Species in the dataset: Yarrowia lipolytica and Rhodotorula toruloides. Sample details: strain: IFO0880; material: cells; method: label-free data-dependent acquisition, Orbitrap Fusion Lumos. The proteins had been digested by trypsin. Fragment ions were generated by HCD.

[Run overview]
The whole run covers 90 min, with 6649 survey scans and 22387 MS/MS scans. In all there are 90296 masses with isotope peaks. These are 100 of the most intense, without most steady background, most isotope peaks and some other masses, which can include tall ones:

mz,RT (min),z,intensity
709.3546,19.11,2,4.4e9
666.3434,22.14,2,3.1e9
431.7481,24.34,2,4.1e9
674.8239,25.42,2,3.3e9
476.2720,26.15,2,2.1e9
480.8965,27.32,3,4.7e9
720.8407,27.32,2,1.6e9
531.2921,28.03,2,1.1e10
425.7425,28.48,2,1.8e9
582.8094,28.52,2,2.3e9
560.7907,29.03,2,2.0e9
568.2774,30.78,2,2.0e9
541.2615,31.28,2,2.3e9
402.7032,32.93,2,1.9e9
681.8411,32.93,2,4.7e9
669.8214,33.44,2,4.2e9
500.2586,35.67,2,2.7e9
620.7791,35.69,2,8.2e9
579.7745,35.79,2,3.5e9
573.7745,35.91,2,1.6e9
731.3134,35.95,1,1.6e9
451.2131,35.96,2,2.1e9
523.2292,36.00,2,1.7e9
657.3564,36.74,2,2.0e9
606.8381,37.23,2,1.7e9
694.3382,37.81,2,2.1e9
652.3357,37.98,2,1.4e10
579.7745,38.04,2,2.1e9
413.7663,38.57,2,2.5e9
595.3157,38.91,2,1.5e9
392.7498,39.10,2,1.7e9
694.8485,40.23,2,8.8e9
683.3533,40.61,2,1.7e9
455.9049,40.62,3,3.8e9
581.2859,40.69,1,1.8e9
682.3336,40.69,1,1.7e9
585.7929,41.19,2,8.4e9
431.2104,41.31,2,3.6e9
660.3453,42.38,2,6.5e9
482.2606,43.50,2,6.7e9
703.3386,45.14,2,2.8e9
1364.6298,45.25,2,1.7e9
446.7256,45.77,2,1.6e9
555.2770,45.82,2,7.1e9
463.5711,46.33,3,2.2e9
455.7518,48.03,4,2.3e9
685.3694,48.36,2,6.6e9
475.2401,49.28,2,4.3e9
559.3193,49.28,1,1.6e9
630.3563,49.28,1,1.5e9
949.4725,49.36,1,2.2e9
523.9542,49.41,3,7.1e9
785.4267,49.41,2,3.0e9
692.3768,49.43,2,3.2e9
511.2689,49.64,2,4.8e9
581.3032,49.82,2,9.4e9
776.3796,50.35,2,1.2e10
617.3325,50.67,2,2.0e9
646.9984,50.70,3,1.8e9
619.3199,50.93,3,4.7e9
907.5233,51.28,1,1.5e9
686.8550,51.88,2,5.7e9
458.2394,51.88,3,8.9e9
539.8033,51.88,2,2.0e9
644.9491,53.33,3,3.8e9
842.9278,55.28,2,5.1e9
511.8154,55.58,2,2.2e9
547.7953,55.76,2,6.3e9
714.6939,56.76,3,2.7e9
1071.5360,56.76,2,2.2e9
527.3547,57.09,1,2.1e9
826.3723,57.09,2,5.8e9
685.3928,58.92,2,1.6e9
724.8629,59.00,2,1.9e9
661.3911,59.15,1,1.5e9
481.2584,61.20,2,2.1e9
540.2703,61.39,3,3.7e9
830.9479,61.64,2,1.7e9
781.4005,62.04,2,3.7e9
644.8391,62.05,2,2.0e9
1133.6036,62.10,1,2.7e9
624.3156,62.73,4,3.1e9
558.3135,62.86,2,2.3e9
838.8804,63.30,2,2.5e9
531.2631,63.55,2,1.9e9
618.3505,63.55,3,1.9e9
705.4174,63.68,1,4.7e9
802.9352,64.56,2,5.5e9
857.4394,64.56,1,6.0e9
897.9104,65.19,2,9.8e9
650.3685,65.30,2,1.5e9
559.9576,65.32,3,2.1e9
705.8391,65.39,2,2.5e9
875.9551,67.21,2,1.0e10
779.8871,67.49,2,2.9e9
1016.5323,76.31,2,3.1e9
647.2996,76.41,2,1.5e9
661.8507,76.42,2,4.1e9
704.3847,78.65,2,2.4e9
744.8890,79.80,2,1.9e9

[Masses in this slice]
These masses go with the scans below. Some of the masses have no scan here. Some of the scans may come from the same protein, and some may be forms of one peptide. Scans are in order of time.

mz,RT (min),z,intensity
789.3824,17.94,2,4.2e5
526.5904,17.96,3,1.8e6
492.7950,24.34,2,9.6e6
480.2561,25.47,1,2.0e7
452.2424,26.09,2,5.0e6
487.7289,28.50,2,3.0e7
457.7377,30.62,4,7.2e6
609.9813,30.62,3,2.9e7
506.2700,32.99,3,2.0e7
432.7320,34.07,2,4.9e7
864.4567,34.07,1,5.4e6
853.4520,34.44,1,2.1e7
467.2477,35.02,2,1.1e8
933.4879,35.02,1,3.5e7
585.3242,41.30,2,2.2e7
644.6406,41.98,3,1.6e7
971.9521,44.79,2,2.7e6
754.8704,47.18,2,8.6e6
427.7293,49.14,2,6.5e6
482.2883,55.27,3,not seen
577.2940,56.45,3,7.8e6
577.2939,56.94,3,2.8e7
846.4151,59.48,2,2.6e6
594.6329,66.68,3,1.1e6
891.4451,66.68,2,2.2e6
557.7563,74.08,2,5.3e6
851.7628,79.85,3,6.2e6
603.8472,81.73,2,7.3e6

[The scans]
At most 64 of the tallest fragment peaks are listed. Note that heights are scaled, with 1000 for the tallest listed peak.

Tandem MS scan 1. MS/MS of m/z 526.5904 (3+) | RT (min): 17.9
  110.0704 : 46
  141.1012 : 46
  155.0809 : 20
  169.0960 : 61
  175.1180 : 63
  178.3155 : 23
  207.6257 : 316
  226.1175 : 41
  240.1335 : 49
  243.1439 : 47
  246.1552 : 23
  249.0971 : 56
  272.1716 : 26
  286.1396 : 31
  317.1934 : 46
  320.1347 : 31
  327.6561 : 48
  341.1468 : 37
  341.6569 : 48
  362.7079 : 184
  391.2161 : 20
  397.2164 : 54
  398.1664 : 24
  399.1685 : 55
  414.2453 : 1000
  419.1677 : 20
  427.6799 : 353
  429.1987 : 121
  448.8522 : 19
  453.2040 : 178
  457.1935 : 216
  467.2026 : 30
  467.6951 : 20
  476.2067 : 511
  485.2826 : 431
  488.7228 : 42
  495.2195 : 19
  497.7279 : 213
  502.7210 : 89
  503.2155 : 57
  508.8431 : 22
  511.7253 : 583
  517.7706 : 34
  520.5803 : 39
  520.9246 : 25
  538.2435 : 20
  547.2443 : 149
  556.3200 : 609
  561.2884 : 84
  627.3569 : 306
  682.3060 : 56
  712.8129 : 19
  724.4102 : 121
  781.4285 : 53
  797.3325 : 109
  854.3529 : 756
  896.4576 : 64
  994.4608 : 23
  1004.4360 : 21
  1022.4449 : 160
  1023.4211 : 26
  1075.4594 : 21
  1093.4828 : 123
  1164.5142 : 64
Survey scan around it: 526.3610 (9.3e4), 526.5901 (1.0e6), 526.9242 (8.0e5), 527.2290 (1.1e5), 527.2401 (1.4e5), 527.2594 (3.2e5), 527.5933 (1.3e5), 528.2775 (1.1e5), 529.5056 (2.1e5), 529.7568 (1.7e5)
Best hit: [-17.0265]-QHAHPQDGPAAAPAAR [0.99]
Matched peaks:
| m/z | ion |
|---|---|
| 110.0704 | imm H |
| 141.1012 | PA-CO internal |
| 155.0809 | GP internal |
| 169.0960 | PA internal |
| 175.1180 | y1 |
| 207.6257 | y4 2+ |
| 226.1175 | PQ internal |
| 240.1335 | PAA internal |
| 243.1439 | y5 2+ |
| 246.1552 | y2 |
| 249.0971 | b2 |
| 317.1934 | y3 |
| 320.1347 | b3 |
| 341.1468 | PQD internal |
| 341.6569 | b6 2+ |
| 362.7079 | y8 2+ |
| 391.2161 | y9 2+ |
| 397.2164 | y4-NH3 |
| 398.1664 | PQDG internal |
| 399.1685 | b7 2+ |
| 414.2453 | y4 |
| 419.1677 | b8-NH3 2+ |
| 427.6799 | b8 2+ |
| 429.1987 | a4 |
| 457.1935 | b4 |
| 467.2026 | b9-H2O 2+ |
| 467.6951 | b9-NH3 2+ |
| 476.2067 | b9 2+ |
| 485.2826 | y5 |
| 495.2195 | PQDGP internal |
| 502.7210 | b10-H2O 2+ |
| 503.2155 | b10-NH3 2+ |
| 511.7253 | b10 2+ |
| 538.2435 | b11-H2O 2+ |
| 547.2443 | b11 2+ |
| 556.3200 | y6 |
| 561.2884 | y12 2+ |
| 627.3569 | y7 |
| 682.3060 | b6 |
| 724.4102 | y8 |
| 781.4285 | y9 |
| 797.3325 | b7 |
| 854.3529 | b8 |
| 896.4576 | y10 |
| 1004.4360 | b10-H2O |
| 1022.4449 | b10 |
| 1075.4594 | b11-H2O |
| 1093.4828 | b11 |
| 1164.5142 | b12 |

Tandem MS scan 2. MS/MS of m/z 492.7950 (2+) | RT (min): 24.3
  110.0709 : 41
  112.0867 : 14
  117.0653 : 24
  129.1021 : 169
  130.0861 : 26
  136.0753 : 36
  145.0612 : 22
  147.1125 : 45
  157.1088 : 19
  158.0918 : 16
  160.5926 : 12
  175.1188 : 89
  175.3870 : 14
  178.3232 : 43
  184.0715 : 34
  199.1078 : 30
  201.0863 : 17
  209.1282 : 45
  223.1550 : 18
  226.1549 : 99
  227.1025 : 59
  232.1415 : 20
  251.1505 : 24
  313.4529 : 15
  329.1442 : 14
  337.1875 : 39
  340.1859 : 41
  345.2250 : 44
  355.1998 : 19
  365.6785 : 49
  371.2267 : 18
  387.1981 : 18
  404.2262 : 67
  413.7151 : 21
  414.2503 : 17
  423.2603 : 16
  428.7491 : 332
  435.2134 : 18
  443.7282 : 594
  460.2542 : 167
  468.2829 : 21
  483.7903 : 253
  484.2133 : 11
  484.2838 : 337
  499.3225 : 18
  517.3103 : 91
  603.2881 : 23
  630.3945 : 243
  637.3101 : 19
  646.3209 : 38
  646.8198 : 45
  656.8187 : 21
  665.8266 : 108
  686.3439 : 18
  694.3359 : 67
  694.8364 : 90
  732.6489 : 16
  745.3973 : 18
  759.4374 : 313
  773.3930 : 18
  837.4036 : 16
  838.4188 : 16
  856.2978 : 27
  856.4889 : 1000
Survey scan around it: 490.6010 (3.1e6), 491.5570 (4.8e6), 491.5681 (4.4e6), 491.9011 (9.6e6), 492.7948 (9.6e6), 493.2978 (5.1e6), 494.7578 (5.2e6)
Best hit: KPELLTQR [0.99]
Matched peaks:
| m/z | ion |
|---|---|
| 112.0867 | imm R-NH3 |
| 157.1088 | y1-H2O |
| 158.0918 | y1-NH3 |
| 175.1188 | y1 |
| 199.1078 | PE-CO internal |
| 209.1282 | b2-NH3 |
| 226.1549 | b2 |
| 227.1025 | PE internal |
| 337.1875 | b3-H2O |
| 340.1859 | PEL internal |
| 355.1998 | b3 |
| 387.1981 | y3-NH3 |
| 404.2262 | y3 |
| 428.7491 | y7 2+ |
| 468.2829 | b4 |
| 483.7903 | precursor-H2O 2+ |
| 484.2838 | precursor-NH3 2+ |
| 517.3103 | y4 |
| 630.3945 | y5 |
| 759.4374 | y6 |
| 856.4889 | y7 |

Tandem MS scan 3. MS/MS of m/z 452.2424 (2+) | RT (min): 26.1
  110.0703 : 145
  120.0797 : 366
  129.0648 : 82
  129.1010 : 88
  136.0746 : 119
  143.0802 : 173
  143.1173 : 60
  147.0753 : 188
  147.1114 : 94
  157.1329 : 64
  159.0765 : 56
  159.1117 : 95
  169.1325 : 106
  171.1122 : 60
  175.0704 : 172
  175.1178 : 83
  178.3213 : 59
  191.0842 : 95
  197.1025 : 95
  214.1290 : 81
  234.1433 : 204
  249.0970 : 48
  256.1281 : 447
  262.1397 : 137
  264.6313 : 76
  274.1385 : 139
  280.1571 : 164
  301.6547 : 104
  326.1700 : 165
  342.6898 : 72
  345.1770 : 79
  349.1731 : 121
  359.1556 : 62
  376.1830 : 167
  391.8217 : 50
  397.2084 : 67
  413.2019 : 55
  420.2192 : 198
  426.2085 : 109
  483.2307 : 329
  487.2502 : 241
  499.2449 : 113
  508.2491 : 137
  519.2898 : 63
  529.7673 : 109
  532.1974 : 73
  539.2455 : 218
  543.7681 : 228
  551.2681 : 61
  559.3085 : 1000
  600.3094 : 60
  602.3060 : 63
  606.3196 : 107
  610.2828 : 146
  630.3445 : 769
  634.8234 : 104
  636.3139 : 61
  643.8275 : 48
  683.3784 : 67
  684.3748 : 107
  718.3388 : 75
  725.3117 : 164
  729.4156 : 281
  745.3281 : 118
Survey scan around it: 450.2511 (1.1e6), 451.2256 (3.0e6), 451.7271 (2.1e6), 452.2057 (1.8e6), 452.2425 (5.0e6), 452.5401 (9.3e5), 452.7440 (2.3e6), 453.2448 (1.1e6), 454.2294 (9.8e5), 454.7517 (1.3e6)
Best hit: SSVAPLDSK [0.99]
Matched peaks:
| m/z | ion |
|---|---|
| 129.1010 | y1-H2O |
| 147.0753 | a2 |
| 147.1114 | y1 |
| 175.0704 | b2 |
| 234.1433 | y2 |
| 256.1281 | b3-H2O |
| 274.1385 | b3 |
| 280.1571 | y5 2+ |
| 326.1700 | PLD internal |
| 345.1770 | b4 |
| 349.1731 | y3 |
| 397.2084 | APLD internal |
| 413.2019 | PLDS internal |
| 559.3085 | y5 |
| 630.3445 | y6 |
| 729.4156 | y7 |

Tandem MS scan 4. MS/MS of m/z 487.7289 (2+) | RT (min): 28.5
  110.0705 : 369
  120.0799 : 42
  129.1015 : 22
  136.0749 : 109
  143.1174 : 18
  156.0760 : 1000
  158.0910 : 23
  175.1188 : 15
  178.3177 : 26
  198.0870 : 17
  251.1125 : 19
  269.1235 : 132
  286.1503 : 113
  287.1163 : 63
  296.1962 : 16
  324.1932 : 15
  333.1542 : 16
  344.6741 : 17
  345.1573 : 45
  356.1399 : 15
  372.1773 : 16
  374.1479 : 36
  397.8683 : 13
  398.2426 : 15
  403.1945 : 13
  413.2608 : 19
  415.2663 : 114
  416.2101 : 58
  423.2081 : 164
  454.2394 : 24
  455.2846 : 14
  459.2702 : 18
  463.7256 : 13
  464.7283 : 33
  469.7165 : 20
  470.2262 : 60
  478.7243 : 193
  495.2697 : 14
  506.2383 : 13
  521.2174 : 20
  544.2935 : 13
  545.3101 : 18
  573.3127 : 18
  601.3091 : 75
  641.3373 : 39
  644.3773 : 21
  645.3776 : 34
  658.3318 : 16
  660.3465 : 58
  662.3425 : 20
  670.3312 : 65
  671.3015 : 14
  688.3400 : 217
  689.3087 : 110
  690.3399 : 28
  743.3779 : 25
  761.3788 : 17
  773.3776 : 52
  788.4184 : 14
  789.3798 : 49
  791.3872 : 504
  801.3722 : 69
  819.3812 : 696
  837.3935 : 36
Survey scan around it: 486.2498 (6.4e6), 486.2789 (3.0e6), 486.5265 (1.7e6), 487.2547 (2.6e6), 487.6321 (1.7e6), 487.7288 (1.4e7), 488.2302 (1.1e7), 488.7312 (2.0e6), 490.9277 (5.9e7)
Best hit: ERPAFSMH [0.99]
Matched peaks:
| m/z | ion |
|---|---|
| 110.0705 | imm H |
| 120.0799 | imm F |
| 156.0760 | y1 |
| 269.1235 | b2-NH3 |
| 286.1503 | b2 |
| 287.1163 | y2 |
| 344.6741 | b6 2+ |
| 345.1573 | y6 2+ |
| 356.1399 | y3-H2O |
| 374.1479 | y3 |
| 403.1945 | PAFS internal |
| 423.2081 | y7 2+ |
| 454.2394 | b4 |
| 478.7243 | precursor-H2O 2+ |
| 521.2174 | y4 |
| 573.3127 | a5 |
| 601.3091 | b5 |
| 660.3465 | a6 |
| 670.3312 | b6-H2O |
| 688.3400 | b6 |
| 689.3087 | y6 |
| 791.3872 | a7 |
| 801.3722 | b7-H2O |
| 819.3812 | b7 |

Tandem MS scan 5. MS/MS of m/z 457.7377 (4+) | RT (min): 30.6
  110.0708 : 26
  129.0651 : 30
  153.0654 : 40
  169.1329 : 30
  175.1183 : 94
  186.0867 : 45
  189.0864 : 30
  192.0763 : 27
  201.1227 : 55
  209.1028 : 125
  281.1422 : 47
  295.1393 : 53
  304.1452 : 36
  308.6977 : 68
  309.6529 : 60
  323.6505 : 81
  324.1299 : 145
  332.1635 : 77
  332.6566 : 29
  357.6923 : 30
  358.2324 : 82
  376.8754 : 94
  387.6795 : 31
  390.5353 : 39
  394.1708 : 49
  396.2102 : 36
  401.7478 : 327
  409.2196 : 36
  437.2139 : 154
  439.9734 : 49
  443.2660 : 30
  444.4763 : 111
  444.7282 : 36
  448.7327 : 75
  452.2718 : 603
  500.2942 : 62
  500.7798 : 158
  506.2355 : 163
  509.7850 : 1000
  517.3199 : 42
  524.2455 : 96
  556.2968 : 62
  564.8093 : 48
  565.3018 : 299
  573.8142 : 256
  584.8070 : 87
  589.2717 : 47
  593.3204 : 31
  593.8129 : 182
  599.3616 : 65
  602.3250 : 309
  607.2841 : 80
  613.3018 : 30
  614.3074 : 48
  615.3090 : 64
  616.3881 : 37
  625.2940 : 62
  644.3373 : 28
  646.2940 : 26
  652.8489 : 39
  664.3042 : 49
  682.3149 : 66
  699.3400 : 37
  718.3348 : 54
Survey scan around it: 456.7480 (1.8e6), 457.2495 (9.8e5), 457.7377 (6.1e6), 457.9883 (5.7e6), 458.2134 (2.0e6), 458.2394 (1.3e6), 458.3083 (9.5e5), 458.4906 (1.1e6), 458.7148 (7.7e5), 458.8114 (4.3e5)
Best hit: AHDLSTGQDTSVVSVRR [0.99]
Matched peaks:
| m/z | ion |
|---|---|
| 110.0708 | imm H |
| 175.1183 | y1 |
| 186.0867 | GQ internal |
| 189.0864 | ST internal |
| 201.1227 | LS internal |
| 209.1028 | b2 |
| 304.1452 | b6-H2O 2+ |
| 308.6977 | y5 2+ |
| 324.1299 | b3 |
| 332.6566 | b7-H2O 2+ |
| 358.2324 | y6 2+ |
| 401.7478 | y7 2+ |
| 409.2196 | a4 |
| 437.2139 | b4 |
| 443.2660 | y8-H2O 2+ |
| 452.2718 | y8 2+ |
| 500.2942 | y4-NH3 |
| 500.7798 | y9-H2O 2+ |
| 506.2355 | b5-H2O |
| 509.7850 | y9 2+ |
| 517.3199 | y4 |
| 524.2455 | b5 |
| 564.8093 | y10-H2O 2+ |
| 565.3018 | y10-NH3 2+ |
| 573.8142 | y10 2+ |
| 593.3204 | y11-H2O 2+ |
| 593.8129 | y11-NH3 2+ |
| 599.3616 | y5-NH3 |
| 602.3250 | y11 2+ |
| 607.2841 | b6-H2O |
| 616.3881 | y5 |
| 625.2940 | b6 |
| 644.3373 | y12-NH3 2+ |
| 652.8489 | y12 2+ |
| 664.3042 | b7-H2O |
| 682.3149 | b7 |

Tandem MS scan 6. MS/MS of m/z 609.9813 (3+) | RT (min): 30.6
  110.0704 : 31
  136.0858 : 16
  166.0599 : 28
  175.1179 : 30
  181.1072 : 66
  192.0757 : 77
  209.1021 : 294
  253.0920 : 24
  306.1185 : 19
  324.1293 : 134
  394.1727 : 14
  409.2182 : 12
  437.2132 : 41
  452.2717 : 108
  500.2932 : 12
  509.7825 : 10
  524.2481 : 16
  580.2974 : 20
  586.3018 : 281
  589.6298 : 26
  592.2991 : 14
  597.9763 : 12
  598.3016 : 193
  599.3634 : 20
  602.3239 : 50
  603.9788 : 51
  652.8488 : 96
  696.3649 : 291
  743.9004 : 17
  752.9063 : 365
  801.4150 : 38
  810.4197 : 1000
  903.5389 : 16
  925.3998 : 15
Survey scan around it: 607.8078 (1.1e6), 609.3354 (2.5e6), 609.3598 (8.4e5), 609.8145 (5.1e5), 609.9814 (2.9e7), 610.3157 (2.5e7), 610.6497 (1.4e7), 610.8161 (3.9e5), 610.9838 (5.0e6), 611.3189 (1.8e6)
Same neutral mass as scan 5, in a different charge state and at about the same time. The peaks in common include scan 5's b3, b4, b5, y1, y8 2+, y9 2+, y11 2+ and y12 2+.
Best hit: AHDLSTGQDTSVVSVRR [0.99]
Matched peaks:
| m/z | ion |
|---|---|
| 110.0704 | imm H |
| 175.1179 | y1 |
| 181.1072 | a2 |
| 209.1021 | b2 |
| 253.0920 | HD internal |
| 306.1185 | b3-H2O |
| 324.1293 | b3 |
| 409.2182 | a4 |
| 437.2132 | b4 |
| 452.2717 | y8 2+ |
| 500.2932 | y4-NH3 |
| 509.7825 | y9 2+ |
| 524.2481 | b5 |
| 586.3018 | y16 3+ |
| 599.3634 | y5-NH3 |
| 602.3239 | y11 2+ |
| 603.9788 | precursor-H2O 3+ |
| 652.8488 | y12 2+ |
| 696.3649 | y13 2+ |
| 743.9004 | y14-H2O 2+ |
| 752.9063 | y14 2+ |
| 801.4150 | y15-H2O 2+ |
| 810.4197 | y15 2+ |
| 903.5389 | y8 |
| 925.3998 | b9 |

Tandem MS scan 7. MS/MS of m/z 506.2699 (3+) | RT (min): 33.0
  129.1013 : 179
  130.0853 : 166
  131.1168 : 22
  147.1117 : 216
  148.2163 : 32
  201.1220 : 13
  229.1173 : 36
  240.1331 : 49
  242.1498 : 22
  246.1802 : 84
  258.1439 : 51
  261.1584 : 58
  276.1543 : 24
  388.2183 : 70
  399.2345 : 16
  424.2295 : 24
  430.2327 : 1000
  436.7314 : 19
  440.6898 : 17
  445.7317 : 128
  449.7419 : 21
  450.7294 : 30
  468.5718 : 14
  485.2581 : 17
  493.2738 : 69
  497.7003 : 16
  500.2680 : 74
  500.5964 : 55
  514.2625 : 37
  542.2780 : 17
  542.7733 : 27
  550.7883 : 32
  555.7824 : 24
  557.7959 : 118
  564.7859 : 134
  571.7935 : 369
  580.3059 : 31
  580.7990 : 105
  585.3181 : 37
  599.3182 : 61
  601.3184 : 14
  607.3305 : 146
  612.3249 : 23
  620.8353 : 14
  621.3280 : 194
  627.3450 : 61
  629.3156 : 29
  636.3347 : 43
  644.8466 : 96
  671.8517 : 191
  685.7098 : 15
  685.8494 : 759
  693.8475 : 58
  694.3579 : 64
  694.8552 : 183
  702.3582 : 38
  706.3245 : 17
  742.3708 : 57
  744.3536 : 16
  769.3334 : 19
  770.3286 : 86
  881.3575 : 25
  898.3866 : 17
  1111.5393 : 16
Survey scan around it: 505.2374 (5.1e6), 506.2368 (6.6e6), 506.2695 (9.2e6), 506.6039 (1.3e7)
Best hit: LDLREDRETIEK [0.99]
Matched peaks:
| m/z | ion |
|---|---|
| 129.1013 | y1-H2O |
| 130.0853 | y1-NH3 |
| 147.1117 | y1 |
| 201.1220 | a2 |
| 229.1173 | b2 |
| 258.1439 | y2-H2O |
| 276.1543 | y2 |
| 388.2183 | y6 2+ |
| 399.2345 | LRE internal |
| 430.2327 | y10 3+ |
| 436.7314 | y7-H2O 2+ |
| 445.7317 | y7 2+ |
| 449.7419 | b7 2+ |
| 468.5718 | y11 3+ |
| 500.2680 | precursor-H2O 3+ |
| 500.5964 | precursor-NH3 3+ |
| 514.2625 | b8 2+ |
| 555.7824 | b9-H2O 2+ |
| 564.7859 | b9 2+ |
| 601.3184 | y5-H2O |
| 612.3249 | b10-H2O 2+ |
| 621.3280 | b10 2+ |
| 627.3450 | b5 |
| 636.3347 | y10-NH3 2+ |
| 644.8466 | y10 2+ |
| 685.8494 | b11 2+ |
| 693.8475 | y11-NH3 2+ |
| 702.3582 | y11 2+ |
| 742.3708 | b6 |
| 1111.5393 | b9-NH3 |

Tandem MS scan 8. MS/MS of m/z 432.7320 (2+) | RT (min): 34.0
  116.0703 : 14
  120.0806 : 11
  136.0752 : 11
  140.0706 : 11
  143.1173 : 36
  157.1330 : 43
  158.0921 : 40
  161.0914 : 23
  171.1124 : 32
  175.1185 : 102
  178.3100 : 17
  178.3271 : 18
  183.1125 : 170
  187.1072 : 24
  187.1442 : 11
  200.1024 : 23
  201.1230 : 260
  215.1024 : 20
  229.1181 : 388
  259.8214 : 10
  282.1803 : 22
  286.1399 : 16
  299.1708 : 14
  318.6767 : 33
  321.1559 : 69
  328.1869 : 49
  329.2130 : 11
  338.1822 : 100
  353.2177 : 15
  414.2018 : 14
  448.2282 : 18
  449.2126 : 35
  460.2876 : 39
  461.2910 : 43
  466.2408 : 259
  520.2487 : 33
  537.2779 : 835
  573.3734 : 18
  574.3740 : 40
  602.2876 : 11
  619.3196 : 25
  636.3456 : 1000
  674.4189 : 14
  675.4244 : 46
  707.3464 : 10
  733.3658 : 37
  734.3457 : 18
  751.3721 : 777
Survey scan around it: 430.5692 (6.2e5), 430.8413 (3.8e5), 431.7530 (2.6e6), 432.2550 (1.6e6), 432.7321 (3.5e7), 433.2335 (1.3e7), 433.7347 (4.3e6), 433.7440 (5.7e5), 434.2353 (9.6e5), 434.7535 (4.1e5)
Best hit: LDVAQYR [0.99]
Matched peaks:
| m/z | ion |
|---|---|
| 136.0752 | imm Y |
| 143.1173 | VA-CO internal |
| 158.0921 | y1-NH3 |
| 171.1124 | VA internal |
| 175.1185 | y1 |
| 187.1072 | DV-CO internal |
| 200.1024 | AQ internal |
| 201.1230 | a2 |
| 215.1024 | DV internal |
| 229.1181 | b2 |
| 286.1399 | DVA internal |
| 299.1708 | VAQ internal |
| 318.6767 | y5 2+ |
| 321.1559 | y2-NH3 |
| 328.1869 | b3 |
| 338.1822 | y2 |
| 448.2282 | y3-H2O |
| 449.2126 | y3-NH3 |
| 466.2408 | y3 |
| 520.2487 | y4-NH3 |
| 537.2779 | y4 |
| 619.3196 | y5-NH3 |
| 636.3456 | y5 |
| 733.3658 | y6-H2O |
| 734.3457 | y6-NH3 |
| 751.3721 | y6 |

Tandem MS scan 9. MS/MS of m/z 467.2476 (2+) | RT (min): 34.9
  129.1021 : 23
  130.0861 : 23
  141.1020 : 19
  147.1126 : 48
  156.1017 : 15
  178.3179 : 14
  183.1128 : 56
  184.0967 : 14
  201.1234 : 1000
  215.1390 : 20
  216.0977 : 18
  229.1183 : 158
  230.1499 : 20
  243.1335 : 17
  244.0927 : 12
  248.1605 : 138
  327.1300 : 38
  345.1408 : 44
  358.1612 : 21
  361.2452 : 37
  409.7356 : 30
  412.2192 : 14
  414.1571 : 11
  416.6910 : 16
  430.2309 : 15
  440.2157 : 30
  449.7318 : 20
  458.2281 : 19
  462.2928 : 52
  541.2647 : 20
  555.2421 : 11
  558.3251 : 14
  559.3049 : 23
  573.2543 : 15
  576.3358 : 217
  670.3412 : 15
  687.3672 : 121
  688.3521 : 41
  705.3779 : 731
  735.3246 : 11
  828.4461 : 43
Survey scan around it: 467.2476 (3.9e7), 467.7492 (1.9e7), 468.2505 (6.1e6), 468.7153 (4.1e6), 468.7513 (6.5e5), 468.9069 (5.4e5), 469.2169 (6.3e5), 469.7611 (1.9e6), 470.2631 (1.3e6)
Best hit: DLENTITK [0.99]
Matched peaks:
| m/z | ion |
|---|---|
| 129.1021 | y1-H2O |
| 130.0861 | y1-NH3 |
| 147.1126 | y1 |
| 201.1234 | a2 |
| 215.1390 | TI internal |
| 216.0977 | NT internal |
| 229.1183 | b2 |
| 230.1499 | y2-H2O |
| 243.1335 | LE internal |
| 244.0927 | EN internal |
| 248.1605 | y2 |
| 327.1300 | ENT-H2O internal |
| 345.1408 | ENT internal |
| 358.1612 | b3 |
| 361.2452 | y3 |
| 409.7356 | y7 2+ |
| 430.2309 | NTIT internal |
| 458.2281 | LENT internal |
| 462.2928 | y4 |
| 555.2421 | b5-H2O |
| 558.3251 | y5-H2O |
| 559.3049 | y5-NH3 |
| 573.2543 | b5 |
| 576.3358 | y5 |
| 687.3672 | y6-H2O |
| 688.3521 | y6-NH3 |
| 705.3779 | y6 |

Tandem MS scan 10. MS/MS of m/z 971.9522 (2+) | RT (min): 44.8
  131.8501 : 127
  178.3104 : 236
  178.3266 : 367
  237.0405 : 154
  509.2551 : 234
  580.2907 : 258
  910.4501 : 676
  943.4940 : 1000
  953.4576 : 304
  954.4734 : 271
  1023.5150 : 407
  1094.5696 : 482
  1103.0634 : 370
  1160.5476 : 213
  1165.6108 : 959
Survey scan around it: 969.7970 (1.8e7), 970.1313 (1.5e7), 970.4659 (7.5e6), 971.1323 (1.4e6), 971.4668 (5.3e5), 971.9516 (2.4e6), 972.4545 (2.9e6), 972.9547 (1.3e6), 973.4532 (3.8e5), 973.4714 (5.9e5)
Best hit: DTFDGNQAALSTAAASSTSK [0.90]
Matched peaks:
| m/z | ion |
|---|---|
| 509.2551 | y5 |
| 580.2907 | y6 |
| 910.4501 | y10 |
| 1023.5150 | y11 |
| 1094.5696 | y12 |
| 1165.6108 | y13 |

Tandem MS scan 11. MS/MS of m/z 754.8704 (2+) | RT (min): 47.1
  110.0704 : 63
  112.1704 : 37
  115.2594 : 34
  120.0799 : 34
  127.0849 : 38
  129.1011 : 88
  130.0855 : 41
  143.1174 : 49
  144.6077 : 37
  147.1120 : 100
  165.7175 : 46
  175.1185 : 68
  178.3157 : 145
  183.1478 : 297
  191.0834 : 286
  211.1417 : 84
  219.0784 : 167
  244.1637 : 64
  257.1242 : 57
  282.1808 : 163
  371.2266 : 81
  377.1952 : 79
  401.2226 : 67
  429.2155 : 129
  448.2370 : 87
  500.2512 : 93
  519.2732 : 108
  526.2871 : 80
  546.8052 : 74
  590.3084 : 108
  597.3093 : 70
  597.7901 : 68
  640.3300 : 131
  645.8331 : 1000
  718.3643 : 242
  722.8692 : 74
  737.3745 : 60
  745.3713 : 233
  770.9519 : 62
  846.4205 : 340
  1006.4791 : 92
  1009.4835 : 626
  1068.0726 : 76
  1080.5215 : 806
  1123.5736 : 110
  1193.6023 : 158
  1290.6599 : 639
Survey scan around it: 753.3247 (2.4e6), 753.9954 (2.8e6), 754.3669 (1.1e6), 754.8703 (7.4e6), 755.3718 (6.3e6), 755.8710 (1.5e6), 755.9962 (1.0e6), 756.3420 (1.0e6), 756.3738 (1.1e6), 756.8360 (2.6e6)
Best hit: M[+15.9949]APIAYQQAAAMAR [0.99]
Matched peaks:
| m/z | ion |
|---|---|
| 175.1185 | y1 |
| 183.1478 | PI-CO internal |
| 191.0834 | a2 |
| 211.1417 | PI internal |
| 219.0784 | b2 |
| 257.1242 | QQ internal |
| 282.1808 | API internal |
| 377.1952 | y3 |
| 401.2226 | a4 |
| 429.2155 | b4 |
| 448.2370 | y4 |
| 500.2512 | b5 |
| 519.2732 | y5 |
| 590.3084 | y6 |
| 597.3093 | y11 2+ |
| 645.8331 | y12 2+ |
| 718.3643 | y7 |
| 722.8692 | precursor-CH4SO 2+ |
| 846.4205 | y8 |
| 1009.4835 | y9 |
| 1080.5215 | y10 |
| 1193.6023 | y11 |
| 1290.6599 | y12 |

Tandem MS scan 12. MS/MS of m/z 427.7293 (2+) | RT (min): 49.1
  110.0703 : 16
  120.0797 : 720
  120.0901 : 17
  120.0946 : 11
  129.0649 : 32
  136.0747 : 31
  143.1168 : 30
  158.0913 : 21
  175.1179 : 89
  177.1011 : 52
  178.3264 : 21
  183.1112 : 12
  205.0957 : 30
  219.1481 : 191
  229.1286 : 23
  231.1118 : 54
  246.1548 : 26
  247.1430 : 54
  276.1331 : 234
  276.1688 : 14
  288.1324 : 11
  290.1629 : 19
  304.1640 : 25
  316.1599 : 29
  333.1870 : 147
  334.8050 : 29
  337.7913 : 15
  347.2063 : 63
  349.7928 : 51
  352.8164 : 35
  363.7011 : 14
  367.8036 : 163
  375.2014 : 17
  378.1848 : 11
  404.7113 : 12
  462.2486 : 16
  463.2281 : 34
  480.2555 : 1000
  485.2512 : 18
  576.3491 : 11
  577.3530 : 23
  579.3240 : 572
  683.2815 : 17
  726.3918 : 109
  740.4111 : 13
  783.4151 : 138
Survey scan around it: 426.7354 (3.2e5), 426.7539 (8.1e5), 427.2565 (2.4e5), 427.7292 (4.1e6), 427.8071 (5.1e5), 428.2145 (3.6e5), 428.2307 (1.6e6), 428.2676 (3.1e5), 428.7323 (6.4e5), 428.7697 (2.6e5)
Best hit: AGFVFSAR [0.99]
Matched peaks:
| m/z | ion |
|---|---|
| 120.0797 | imm F |
| 129.0649 | b2 |
| 158.0913 | y1-NH3 |
| 175.1179 | y1 |
| 177.1011 | GF-CO internal |
| 205.0957 | GF internal |
| 219.1481 | FV-CO internal |
| 229.1286 | y2-NH3 |
| 246.1548 | y2 |
| 247.1430 | FV internal |
| 276.1331 | b3 |
| 290.1629 | y5 2+ |
| 304.1640 | GFV internal |
| 316.1599 | y3-NH3 |
| 333.1870 | y3 |
| 347.2063 | a4 |
| 363.7011 | y6 2+ |
| 375.2014 | b4 |
| 462.2486 | y4-H2O |
| 463.2281 | y4-NH3 |
| 480.2555 | y4 |
| 579.3240 | y5 |
| 726.3918 | y6 |
| 783.4151 | y7 |

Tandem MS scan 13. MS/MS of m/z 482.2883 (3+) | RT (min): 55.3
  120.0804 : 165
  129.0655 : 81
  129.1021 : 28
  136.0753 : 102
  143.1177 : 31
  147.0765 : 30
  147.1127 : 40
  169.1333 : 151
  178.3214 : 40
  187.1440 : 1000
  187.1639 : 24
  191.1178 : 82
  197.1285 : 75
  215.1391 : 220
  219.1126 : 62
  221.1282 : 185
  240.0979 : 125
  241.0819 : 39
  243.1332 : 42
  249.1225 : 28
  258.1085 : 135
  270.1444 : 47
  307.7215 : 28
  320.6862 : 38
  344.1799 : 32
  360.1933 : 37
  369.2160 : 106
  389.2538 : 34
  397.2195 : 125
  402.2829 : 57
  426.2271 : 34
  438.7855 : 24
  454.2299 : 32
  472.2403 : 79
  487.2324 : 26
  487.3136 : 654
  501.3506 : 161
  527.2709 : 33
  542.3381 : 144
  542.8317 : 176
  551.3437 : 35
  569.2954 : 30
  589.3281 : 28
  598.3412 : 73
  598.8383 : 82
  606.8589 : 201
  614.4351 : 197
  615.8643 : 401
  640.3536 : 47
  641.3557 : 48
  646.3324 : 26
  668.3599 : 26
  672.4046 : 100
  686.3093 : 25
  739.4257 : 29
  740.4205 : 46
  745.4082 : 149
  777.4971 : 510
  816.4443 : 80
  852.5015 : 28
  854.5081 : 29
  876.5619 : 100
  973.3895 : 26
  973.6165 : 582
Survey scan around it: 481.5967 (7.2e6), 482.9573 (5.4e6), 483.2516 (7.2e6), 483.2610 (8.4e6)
Best hit: TLEQPVYLVRVK [0.99]
Matched peaks:
| m/z | ion |
|---|---|
| 129.1021 | y1-H2O |
| 136.0753 | imm Y |
| 147.1127 | y1 |
| 187.1440 | a2 |
| 197.1285 | b2-H2O |
| 215.1391 | b2 |
| 240.0979 | EQ-H2O internal |
| 243.1332 | LE internal |
| 258.1085 | EQ internal |
| 307.7215 | y5 2+ |
| 344.1799 | b3 |
| 360.1933 | PVY internal |
| 389.2538 | y6 2+ |
| 402.2829 | y3 |
| 438.7855 | y7 2+ |
| 454.2299 | b4-H2O |
| 472.2403 | b4 |
| 487.3136 | y8 2+ |
| 501.3506 | y4 |
| 542.8317 | y9-NH3 2+ |
| 551.3437 | y9 2+ |
| 569.2954 | b5 |
| 606.8589 | y10-H2O 2+ |
| 614.4351 | y5 |
| 615.8643 | y10 2+ |
| 668.3599 | b6 |
| 672.4046 | y11 2+ |
| 777.4971 | y6 |
| 876.5619 | y7 |
| 973.6165 | y8 |

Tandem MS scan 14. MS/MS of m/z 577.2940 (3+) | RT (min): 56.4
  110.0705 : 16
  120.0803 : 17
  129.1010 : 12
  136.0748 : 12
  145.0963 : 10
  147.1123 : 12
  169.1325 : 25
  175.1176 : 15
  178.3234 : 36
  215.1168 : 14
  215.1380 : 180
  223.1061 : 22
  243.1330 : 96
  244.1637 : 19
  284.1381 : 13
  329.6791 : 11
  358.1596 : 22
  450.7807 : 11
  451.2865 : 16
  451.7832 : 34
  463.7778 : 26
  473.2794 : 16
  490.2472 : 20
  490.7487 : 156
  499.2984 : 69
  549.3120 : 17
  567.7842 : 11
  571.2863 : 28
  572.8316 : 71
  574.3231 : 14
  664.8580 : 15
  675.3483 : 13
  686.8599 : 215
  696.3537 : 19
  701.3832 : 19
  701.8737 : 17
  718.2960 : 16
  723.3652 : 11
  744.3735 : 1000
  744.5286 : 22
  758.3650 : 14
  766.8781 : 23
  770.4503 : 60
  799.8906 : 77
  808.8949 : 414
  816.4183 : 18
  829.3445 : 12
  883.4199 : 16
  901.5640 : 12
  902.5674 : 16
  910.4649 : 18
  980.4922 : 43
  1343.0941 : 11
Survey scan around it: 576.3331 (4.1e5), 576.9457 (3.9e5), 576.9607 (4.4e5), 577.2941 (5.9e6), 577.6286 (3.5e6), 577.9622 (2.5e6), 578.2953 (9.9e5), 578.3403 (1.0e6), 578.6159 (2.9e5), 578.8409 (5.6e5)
Best hit: LEDC[+125.0477]FARPVTGVAAR [0.99]
Matched peaks:
| m/z | ion |
|---|---|
| 120.0803 | imm F |
| 175.1176 | y1 |
| 215.1380 | a2 |
| 243.1330 | b2 |
| 358.1596 | b3 |
| 463.7778 | y9 2+ |
| 473.2794 | y5 |
| 499.2984 | y10 2+ |
| 571.2863 | precursor-H2O 3+ |
| 572.8316 | y11 2+ |
| 574.3231 | y6 |
| 686.8599 | y12 2+ |
| 744.3735 | y13 2+ |
| 770.4503 | y8 |
| 799.8906 | y14-H2O 2+ |
| 808.8949 | y14 2+ |

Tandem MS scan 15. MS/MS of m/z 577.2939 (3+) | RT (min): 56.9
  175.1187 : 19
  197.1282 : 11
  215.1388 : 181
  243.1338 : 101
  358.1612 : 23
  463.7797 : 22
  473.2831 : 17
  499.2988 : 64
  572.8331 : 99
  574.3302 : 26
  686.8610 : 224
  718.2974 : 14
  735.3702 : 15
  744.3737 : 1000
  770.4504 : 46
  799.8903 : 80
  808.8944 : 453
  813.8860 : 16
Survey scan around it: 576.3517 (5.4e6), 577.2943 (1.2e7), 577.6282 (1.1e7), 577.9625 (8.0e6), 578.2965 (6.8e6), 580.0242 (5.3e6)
The same precursor as scan 14 and at about the same time. The peaks in common include scan 14's y6, y8, y9 2+, y10 2+, y11 2+, y12 2+, y13 2+ and y14 2+.
Best hit: LEDC[+125.0477]FARPVTGVAAR [0.99]
Matched peaks:
| m/z | ion |
|---|---|
| 175.1187 | y1 |
| 197.1282 | PV internal |
| 215.1388 | a2 |
| 243.1338 | b2 |
| 358.1612 | b3 |
| 463.7797 | y9 2+ |
| 473.2831 | y5 |
| 499.2988 | y10 2+ |
| 572.8331 | y11 2+ |
| 574.3302 | y6 |
| 686.8610 | y12 2+ |
| 735.3702 | y13-H2O 2+ |
| 744.3737 | y13 2+ |
| 770.4504 | y8 |
| 799.8903 | y14-H2O 2+ |
| 808.8944 | y14 2+ |

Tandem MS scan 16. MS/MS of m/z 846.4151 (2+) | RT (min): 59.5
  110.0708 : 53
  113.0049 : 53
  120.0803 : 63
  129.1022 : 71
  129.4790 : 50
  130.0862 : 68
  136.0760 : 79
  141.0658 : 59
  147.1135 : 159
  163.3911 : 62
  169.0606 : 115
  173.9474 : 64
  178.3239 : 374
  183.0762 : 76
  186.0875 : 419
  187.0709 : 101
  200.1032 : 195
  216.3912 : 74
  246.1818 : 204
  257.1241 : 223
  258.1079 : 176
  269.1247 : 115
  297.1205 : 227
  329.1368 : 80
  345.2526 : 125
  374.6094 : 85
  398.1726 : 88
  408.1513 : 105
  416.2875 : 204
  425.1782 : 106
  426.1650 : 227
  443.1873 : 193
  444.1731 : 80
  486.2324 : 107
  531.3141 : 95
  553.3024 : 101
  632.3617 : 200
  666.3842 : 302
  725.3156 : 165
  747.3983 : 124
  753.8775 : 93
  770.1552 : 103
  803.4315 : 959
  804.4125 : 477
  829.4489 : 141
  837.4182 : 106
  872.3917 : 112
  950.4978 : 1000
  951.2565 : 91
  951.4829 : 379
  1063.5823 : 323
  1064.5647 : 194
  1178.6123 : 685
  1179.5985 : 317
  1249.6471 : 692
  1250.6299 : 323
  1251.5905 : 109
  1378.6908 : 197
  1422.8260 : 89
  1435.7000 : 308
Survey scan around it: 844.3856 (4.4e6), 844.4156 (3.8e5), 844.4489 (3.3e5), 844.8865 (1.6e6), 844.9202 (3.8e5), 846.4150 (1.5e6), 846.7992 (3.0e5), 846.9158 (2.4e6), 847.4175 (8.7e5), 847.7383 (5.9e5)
Best hit: ANAGQ[+0.9840]ADLFGNTDAVVK [0.95]
Matched peaks:
| m/z | ion |
|---|---|
| 120.0803 | imm F |
| 129.1022 | y1-H2O |
| 130.0862 | y1-NH3 |
| 147.1135 | y1 |
| 169.0606 | b2-NH3 |
| 186.0875 | b2 |
| 187.0709 | GQ[+0.9840] internal |
| 246.1818 | y2 |
| 257.1241 | b3 |
| 258.1079 | AGQ[+0.9840] internal |
| 297.1205 | b4-NH3 |
| 345.2526 | y3 |
| 416.2875 | y4 |
| 425.1782 | b5-H2O |
| 426.1650 | b5-NH3 |
| 443.1873 | b5 |
| 531.3141 | y5 |
| 632.3617 | y6 |
| 725.3156 | b8-NH3 |
| 753.8775 | y15 2+ |
| 803.4315 | y8 |
| 837.4182 | precursor-H2O 2+ |
| 872.3917 | b9-NH3 |
| 950.4978 | y9 |
| 1063.5823 | y10 |
| 1178.6123 | y11 |
| 1249.6471 | y12 |
| 1378.6908 | y13 |
| 1435.7000 | y14 |

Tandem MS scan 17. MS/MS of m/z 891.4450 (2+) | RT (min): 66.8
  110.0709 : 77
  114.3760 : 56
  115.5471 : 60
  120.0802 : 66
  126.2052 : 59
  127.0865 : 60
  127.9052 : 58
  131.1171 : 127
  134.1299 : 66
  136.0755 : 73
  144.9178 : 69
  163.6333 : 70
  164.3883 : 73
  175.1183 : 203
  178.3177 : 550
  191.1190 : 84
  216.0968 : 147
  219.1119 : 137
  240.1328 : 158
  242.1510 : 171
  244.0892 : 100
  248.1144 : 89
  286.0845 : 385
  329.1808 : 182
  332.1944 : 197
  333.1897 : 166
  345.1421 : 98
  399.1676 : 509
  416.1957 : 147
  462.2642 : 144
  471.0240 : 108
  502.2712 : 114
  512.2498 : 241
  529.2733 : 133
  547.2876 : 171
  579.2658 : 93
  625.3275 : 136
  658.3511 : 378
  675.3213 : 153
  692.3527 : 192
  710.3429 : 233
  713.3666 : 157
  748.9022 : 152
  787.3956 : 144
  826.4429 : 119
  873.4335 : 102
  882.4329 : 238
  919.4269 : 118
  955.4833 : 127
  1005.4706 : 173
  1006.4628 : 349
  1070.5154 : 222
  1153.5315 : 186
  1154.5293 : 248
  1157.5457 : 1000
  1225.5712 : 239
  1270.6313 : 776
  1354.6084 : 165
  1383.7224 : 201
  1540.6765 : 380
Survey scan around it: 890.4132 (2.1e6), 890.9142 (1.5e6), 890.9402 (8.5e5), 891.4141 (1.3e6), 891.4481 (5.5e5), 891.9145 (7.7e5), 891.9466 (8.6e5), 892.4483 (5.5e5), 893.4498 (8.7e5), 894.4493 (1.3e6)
Best hit: GC[+125.0477]LIISDELNHSSIR [0.99]
Matched peaks:
| m/z | ion |
|---|---|
| 110.0709 | imm H |
| 175.1183 | y1 |
| 286.0845 | b2 |
| 399.1676 | b3 |
| 462.2642 | y4 |
| 512.2498 | b4 |
| 625.3275 | b5 |
| 692.3527 | y12 2+ |
| 713.3666 | y6 |
| 748.9022 | y13 2+ |
| 826.4429 | y7 |
| 882.4329 | precursor-H2O 2+ |
| 955.4833 | y8 |
| 1070.5154 | y9 |
| 1157.5457 | y10 |
| 1270.6313 | y11 |
| 1383.7224 | y12 |

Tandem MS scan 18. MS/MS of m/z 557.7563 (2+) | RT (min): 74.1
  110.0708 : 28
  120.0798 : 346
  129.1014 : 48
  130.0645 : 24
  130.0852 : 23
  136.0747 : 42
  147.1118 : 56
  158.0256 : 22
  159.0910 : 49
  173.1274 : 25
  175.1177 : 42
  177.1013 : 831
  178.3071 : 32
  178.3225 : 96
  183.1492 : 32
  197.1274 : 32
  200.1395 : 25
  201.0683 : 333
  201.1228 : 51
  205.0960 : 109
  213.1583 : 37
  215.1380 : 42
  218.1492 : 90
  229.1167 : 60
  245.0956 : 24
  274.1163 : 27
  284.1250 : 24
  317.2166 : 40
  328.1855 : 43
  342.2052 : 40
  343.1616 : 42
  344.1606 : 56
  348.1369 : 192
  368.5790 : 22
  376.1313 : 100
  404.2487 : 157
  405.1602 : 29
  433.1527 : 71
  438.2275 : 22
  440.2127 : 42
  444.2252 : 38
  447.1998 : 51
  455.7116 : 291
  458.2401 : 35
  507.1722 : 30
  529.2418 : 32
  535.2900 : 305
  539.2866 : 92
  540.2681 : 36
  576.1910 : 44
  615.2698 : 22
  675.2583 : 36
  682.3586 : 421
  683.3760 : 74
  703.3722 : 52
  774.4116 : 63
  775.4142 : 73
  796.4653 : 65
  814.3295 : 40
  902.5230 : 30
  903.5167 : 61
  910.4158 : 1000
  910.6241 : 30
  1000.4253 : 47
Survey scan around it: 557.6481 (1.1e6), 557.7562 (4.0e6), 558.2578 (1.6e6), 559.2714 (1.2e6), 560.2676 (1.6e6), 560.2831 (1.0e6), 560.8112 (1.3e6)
Best hit: GFC[+125.0477]FMSVAK [0.99]
Matched peaks:
| m/z | ion |
|---|---|
| 120.0798 | imm F |
| 129.1014 | y1-H2O |
| 130.0852 | y1-NH3 |
| 147.1118 | y1 |
| 177.1013 | a2 |
| 200.1395 | y2-H2O |
| 201.1228 | y2-NH3 |
| 205.0960 | b2 |
| 218.1492 | y2 |
| 317.2166 | y3 |
| 348.1369 | FC[+125.0477]-CO internal |
| 376.1313 | FC[+125.0477] internal |
| 404.2487 | y4 |
| 405.1602 | a3 |
| 433.1527 | b3 |
| 447.1998 | y7-NH3 2+ |
| 455.7116 | y7 2+ |
| 507.1722 | C[+125.0477]FM internal |
| 529.2418 | y8 2+ |
| 535.2900 | y5 |
| 682.3586 | y6 |
| 910.4158 | y7 |

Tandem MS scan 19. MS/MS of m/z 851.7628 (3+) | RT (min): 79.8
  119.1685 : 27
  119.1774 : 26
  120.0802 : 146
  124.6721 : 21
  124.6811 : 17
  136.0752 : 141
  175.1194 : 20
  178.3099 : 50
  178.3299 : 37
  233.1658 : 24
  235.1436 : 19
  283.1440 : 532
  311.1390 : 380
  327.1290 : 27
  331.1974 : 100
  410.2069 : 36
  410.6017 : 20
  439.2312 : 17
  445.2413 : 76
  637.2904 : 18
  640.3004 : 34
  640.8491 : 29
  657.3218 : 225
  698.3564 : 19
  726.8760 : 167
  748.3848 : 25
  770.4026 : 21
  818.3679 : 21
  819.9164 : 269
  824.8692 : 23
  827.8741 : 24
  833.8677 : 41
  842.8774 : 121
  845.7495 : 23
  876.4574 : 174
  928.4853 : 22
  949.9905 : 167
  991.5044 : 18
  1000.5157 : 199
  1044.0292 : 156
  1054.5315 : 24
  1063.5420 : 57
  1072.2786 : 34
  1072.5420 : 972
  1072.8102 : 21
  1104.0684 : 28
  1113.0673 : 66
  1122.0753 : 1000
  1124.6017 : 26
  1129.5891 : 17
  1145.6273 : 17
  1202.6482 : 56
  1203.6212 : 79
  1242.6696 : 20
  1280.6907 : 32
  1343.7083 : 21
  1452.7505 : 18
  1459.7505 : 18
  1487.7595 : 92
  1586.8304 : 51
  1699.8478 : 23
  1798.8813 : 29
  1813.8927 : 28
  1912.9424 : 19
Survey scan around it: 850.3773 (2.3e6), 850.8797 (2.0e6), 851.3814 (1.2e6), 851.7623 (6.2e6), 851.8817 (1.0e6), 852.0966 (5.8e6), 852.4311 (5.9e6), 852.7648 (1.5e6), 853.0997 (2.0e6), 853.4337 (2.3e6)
Best hit: FYVGSTFLWGDRPVSAIPDNPSK [0.99]
Matched peaks:
| m/z | ion |
|---|---|
| 120.0802 | imm F |
| 136.0752 | imm Y |
| 283.1440 | a2 |
| 311.1390 | b2 |
| 327.1290 | PDN internal |
| 331.1974 | y3 |
| 410.2069 | b3 |
| 445.2413 | y4 |
| 637.2904 | b6-H2O |
| 640.3004 | y6-NH3 |
| 640.8491 | y12 2+ |
| 657.3218 | y6 |
| 698.3564 | y13 2+ |
| 726.8760 | y14 2+ |
| 748.3848 | y21 3+ |
| 770.4026 | y7 |
| 819.9164 | y15 2+ |
| 876.4574 | y16 2+ |
| 949.9905 | y17 2+ |
| 991.5044 | y18-H2O 2+ |
| 1000.5157 | y18 2+ |
| 1044.0292 | y19 2+ |
| 1063.5420 | y20-H2O 2+ |
| 1072.5420 | y20 2+ |
| 1113.0673 | y21-H2O 2+ |
| 1122.0753 | y21 2+ |
| 1124.6017 | y11 |
| 1203.6212 | y22 2+ |
| 1280.6907 | y12 |
| 1452.7505 | y14 |

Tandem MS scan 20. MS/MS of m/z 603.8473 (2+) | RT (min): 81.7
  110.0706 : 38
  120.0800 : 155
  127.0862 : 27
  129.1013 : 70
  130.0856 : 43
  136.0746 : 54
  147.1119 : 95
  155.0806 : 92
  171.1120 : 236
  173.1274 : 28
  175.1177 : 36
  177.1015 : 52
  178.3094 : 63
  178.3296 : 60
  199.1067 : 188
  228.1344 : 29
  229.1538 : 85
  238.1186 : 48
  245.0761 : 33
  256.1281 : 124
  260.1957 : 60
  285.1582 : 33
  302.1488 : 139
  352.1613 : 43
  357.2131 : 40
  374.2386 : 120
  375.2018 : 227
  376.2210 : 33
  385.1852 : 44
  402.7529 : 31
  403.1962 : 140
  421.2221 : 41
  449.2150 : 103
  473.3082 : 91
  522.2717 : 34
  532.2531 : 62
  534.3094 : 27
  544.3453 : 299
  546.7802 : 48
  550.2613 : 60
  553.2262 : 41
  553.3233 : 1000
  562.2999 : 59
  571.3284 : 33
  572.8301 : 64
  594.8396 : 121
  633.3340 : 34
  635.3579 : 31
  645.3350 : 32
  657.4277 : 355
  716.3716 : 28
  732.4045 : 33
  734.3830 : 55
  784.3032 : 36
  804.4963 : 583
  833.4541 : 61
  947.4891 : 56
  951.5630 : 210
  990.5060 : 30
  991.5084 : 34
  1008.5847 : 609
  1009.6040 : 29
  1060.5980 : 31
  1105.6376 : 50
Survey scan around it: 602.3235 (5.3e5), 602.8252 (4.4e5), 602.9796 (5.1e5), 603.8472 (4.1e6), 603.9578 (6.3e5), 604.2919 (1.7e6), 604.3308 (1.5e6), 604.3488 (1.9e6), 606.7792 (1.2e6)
Best hit: TPGFFLAVNLK [0.99]
Matched peaks:
| m/z | ion |
|---|---|
| 120.0800 | imm F |
| 127.0862 | PG-CO internal |
| 129.1013 | y1-H2O |
| 130.0856 | y1-NH3 |
| 147.1119 | y1 |
| 155.0806 | PG internal |
| 171.1120 | a2 |
| 199.1067 | b2 |
| 228.1344 | a3 |
| 238.1186 | b3-H2O |
| 256.1281 | b3 |
| 260.1957 | y2 |
| 302.1488 | PGF internal |
| 357.2131 | y3-NH3 |
| 374.2386 | y3 |
| 375.2018 | a4 |
| 385.1852 | b4-H2O |
| 402.7529 | y7 2+ |
| 403.1962 | b4 |
| 449.2150 | PGFF internal |
| 473.3082 | y4 |
| 522.2717 | a5 |
| 532.2531 | b5-H2O |
| 544.3453 | y5 |
| 550.2613 | b5 |
| 553.3233 | y10 2+ |
| 562.2999 | PGFFL internal |
| 594.8396 | precursor-H2O 2+ |
| 633.3340 | PGFFLA internal |
| 645.3350 | b6-H2O |
| 657.4277 | y6 |
| 716.3716 | b7-H2O |
| 734.3830 | b7 |
| 804.4963 | y7 |
| 833.4541 | b8 |
| 947.4891 | b9 |
| 951.5630 | y8 |
| 1008.5847 | y9 |
| 1105.6376 | y10 |

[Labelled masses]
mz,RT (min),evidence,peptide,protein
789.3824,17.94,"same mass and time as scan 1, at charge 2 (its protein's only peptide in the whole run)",[-17.0265]-QHAHPQDGPAAAPAAR,Protein OS-9 homolog (A0A0K3C794) (rests on one peptide)
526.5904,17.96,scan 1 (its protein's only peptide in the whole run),[-17.0265]-QHAHPQDGPAAAPAAR,Protein OS-9 homolog (A0A0K3C794) (rests on one peptide)
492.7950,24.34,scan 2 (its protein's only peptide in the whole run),KPELLTQR,FGENESH: predicted gene_2.509 protein (A0A0K3C717) (rests on one peptide)
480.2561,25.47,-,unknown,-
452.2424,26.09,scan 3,SSVAPLDSK,BY PROTMAP: gi|342319308|gb|EGU11257.1| Nuclear pore complex protein [Rhodotorula glutinis ATCC 204091] (A0A0K3C7R5)
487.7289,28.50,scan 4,ERPAFSMH,Coatomer subunit alpha (A0A061BGH0)
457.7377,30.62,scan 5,AHDLSTGQDTSVVSVRR,Coatomer subunit alpha (A0A061BGH0)
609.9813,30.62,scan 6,AHDLSTGQDTSVVSVRR,Coatomer subunit alpha (A0A061BGH0)
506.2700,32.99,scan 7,LDLREDRETIEK,Ras-related C3 botulinum toxin substrate 3 (A0A511KDI6)
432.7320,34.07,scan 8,LDVAQYR,BY PROTMAP: gi|342319308|gb|EGU11257.1| Nuclear pore complex protein [Rhodotorula glutinis ATCC 204091] (A0A0K3C7R5)
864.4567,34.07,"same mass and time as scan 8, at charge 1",LDVAQYR,BY PROTMAP: gi|342319308|gb|EGU11257.1| Nuclear pore complex protein [Rhodotorula glutinis ATCC 204091] (A0A0K3C7R5)
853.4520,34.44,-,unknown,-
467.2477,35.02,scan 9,DLENTITK,Coatomer subunit alpha (A0A061BGH0)
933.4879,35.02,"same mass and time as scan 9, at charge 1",DLENTITK,Coatomer subunit alpha (A0A061BGH0)
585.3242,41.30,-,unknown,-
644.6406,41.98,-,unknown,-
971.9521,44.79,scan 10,DTFDGNQAALSTAAASSTSK,Galactose oxidase (A0A0K3CT90)
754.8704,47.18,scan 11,M[+15.9949]APIAYQQAAAMAR,Ras-related C3 botulinum toxin substrate 3 (A0A511KDI6)
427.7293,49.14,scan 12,AGFVFSAR,DUF500-domain containing protein (A0A2S9ZWD1)
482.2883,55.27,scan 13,TLEQPVYLVRVK,Coatomer subunit alpha (A0A061BGH0)
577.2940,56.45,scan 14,LEDC[+125.0477]FARPVTGVAAR,serine C-palmitoyltransferase (A0A0K3CLU2)
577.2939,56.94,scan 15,LEDC[+125.0477]FARPVTGVAAR,serine C-palmitoyltransferase (A0A0K3CLU2)
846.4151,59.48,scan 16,ANAGQ[+0.9840]ADLFGNTDAVVK,Coatomer subunit alpha (A0A061BGH0)
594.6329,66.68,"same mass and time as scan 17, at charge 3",GC[+125.0477]LIISDELNHSSIR,serine C-palmitoyltransferase (A0A0K3CLU2)
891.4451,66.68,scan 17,GC[+125.0477]LIISDELNHSSIR,serine C-palmitoyltransferase (A0A0K3CLU2)
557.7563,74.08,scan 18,GFC[+125.0477]FMSVAK,DUF500-domain containing protein (A0A2S9ZWD1)
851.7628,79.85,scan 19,FYVGSTFLWGDRPVSAIPDNPSK,Galactose oxidase (A0A0K3CT90)
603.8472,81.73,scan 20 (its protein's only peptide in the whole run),TPGFFLAVNLK,BY PROTMAP: gi|342318981|gb|EGU10933.1| Organic hydroperoxide resistance protein [Rhodotorula glutinis ATCC 204091] (A0A0K3CU87) (rests on one peptide)

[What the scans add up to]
- Scans 3 and 8: 2 peptides of BY PROTMAP: gi|342319308|gb|EGU11257.1| Nuclear pore complex protein [Rhodotorula glutinis ATCC 204091] (FGENESH: predicted gene_1.734, A0A0K3C7R5). These scans cover residues 327-335 and 662-668 of its 2763 residues.
- Scans 4, 5, 6, 9, 13 and 16: 5 peptides of Coatomer subunit alpha (RHTO0S_13e04566g, A0A061BGH0). These scans cover residues 188-204, 328-335, 349-365, 447-454 and 572-583 of its 1241 residues.
- Scans 7 and 11: 2 peptides of Ras-related C3 botulinum toxin substrate 3 (Rt10032_c05g2440, A0A511KDI6). These scans cover residues 117-128 and 134-147 of its 197 residues.
- Scans 10 and 19: 2 peptides of Galactose oxidase (FGENESH: predicted gene_13.137, A0A0K3CT90). These scans cover residues 114-136 and 431-450 of its 840 residues.
- Scans 12 and 18: 2 peptides of DUF500-domain containing protein (AAT19DRAFT_11708, A0A2S9ZWD1). These scans cover residues 45-61 of its 742 residues.
- Scans 14, 15 and 17: 2 peptides of serine C-palmitoyltransferase (FGENESH: predicted gene_10.103, A0A0K3CLU2). These scans cover residues 301-315 and 423-437 of its 747 residues.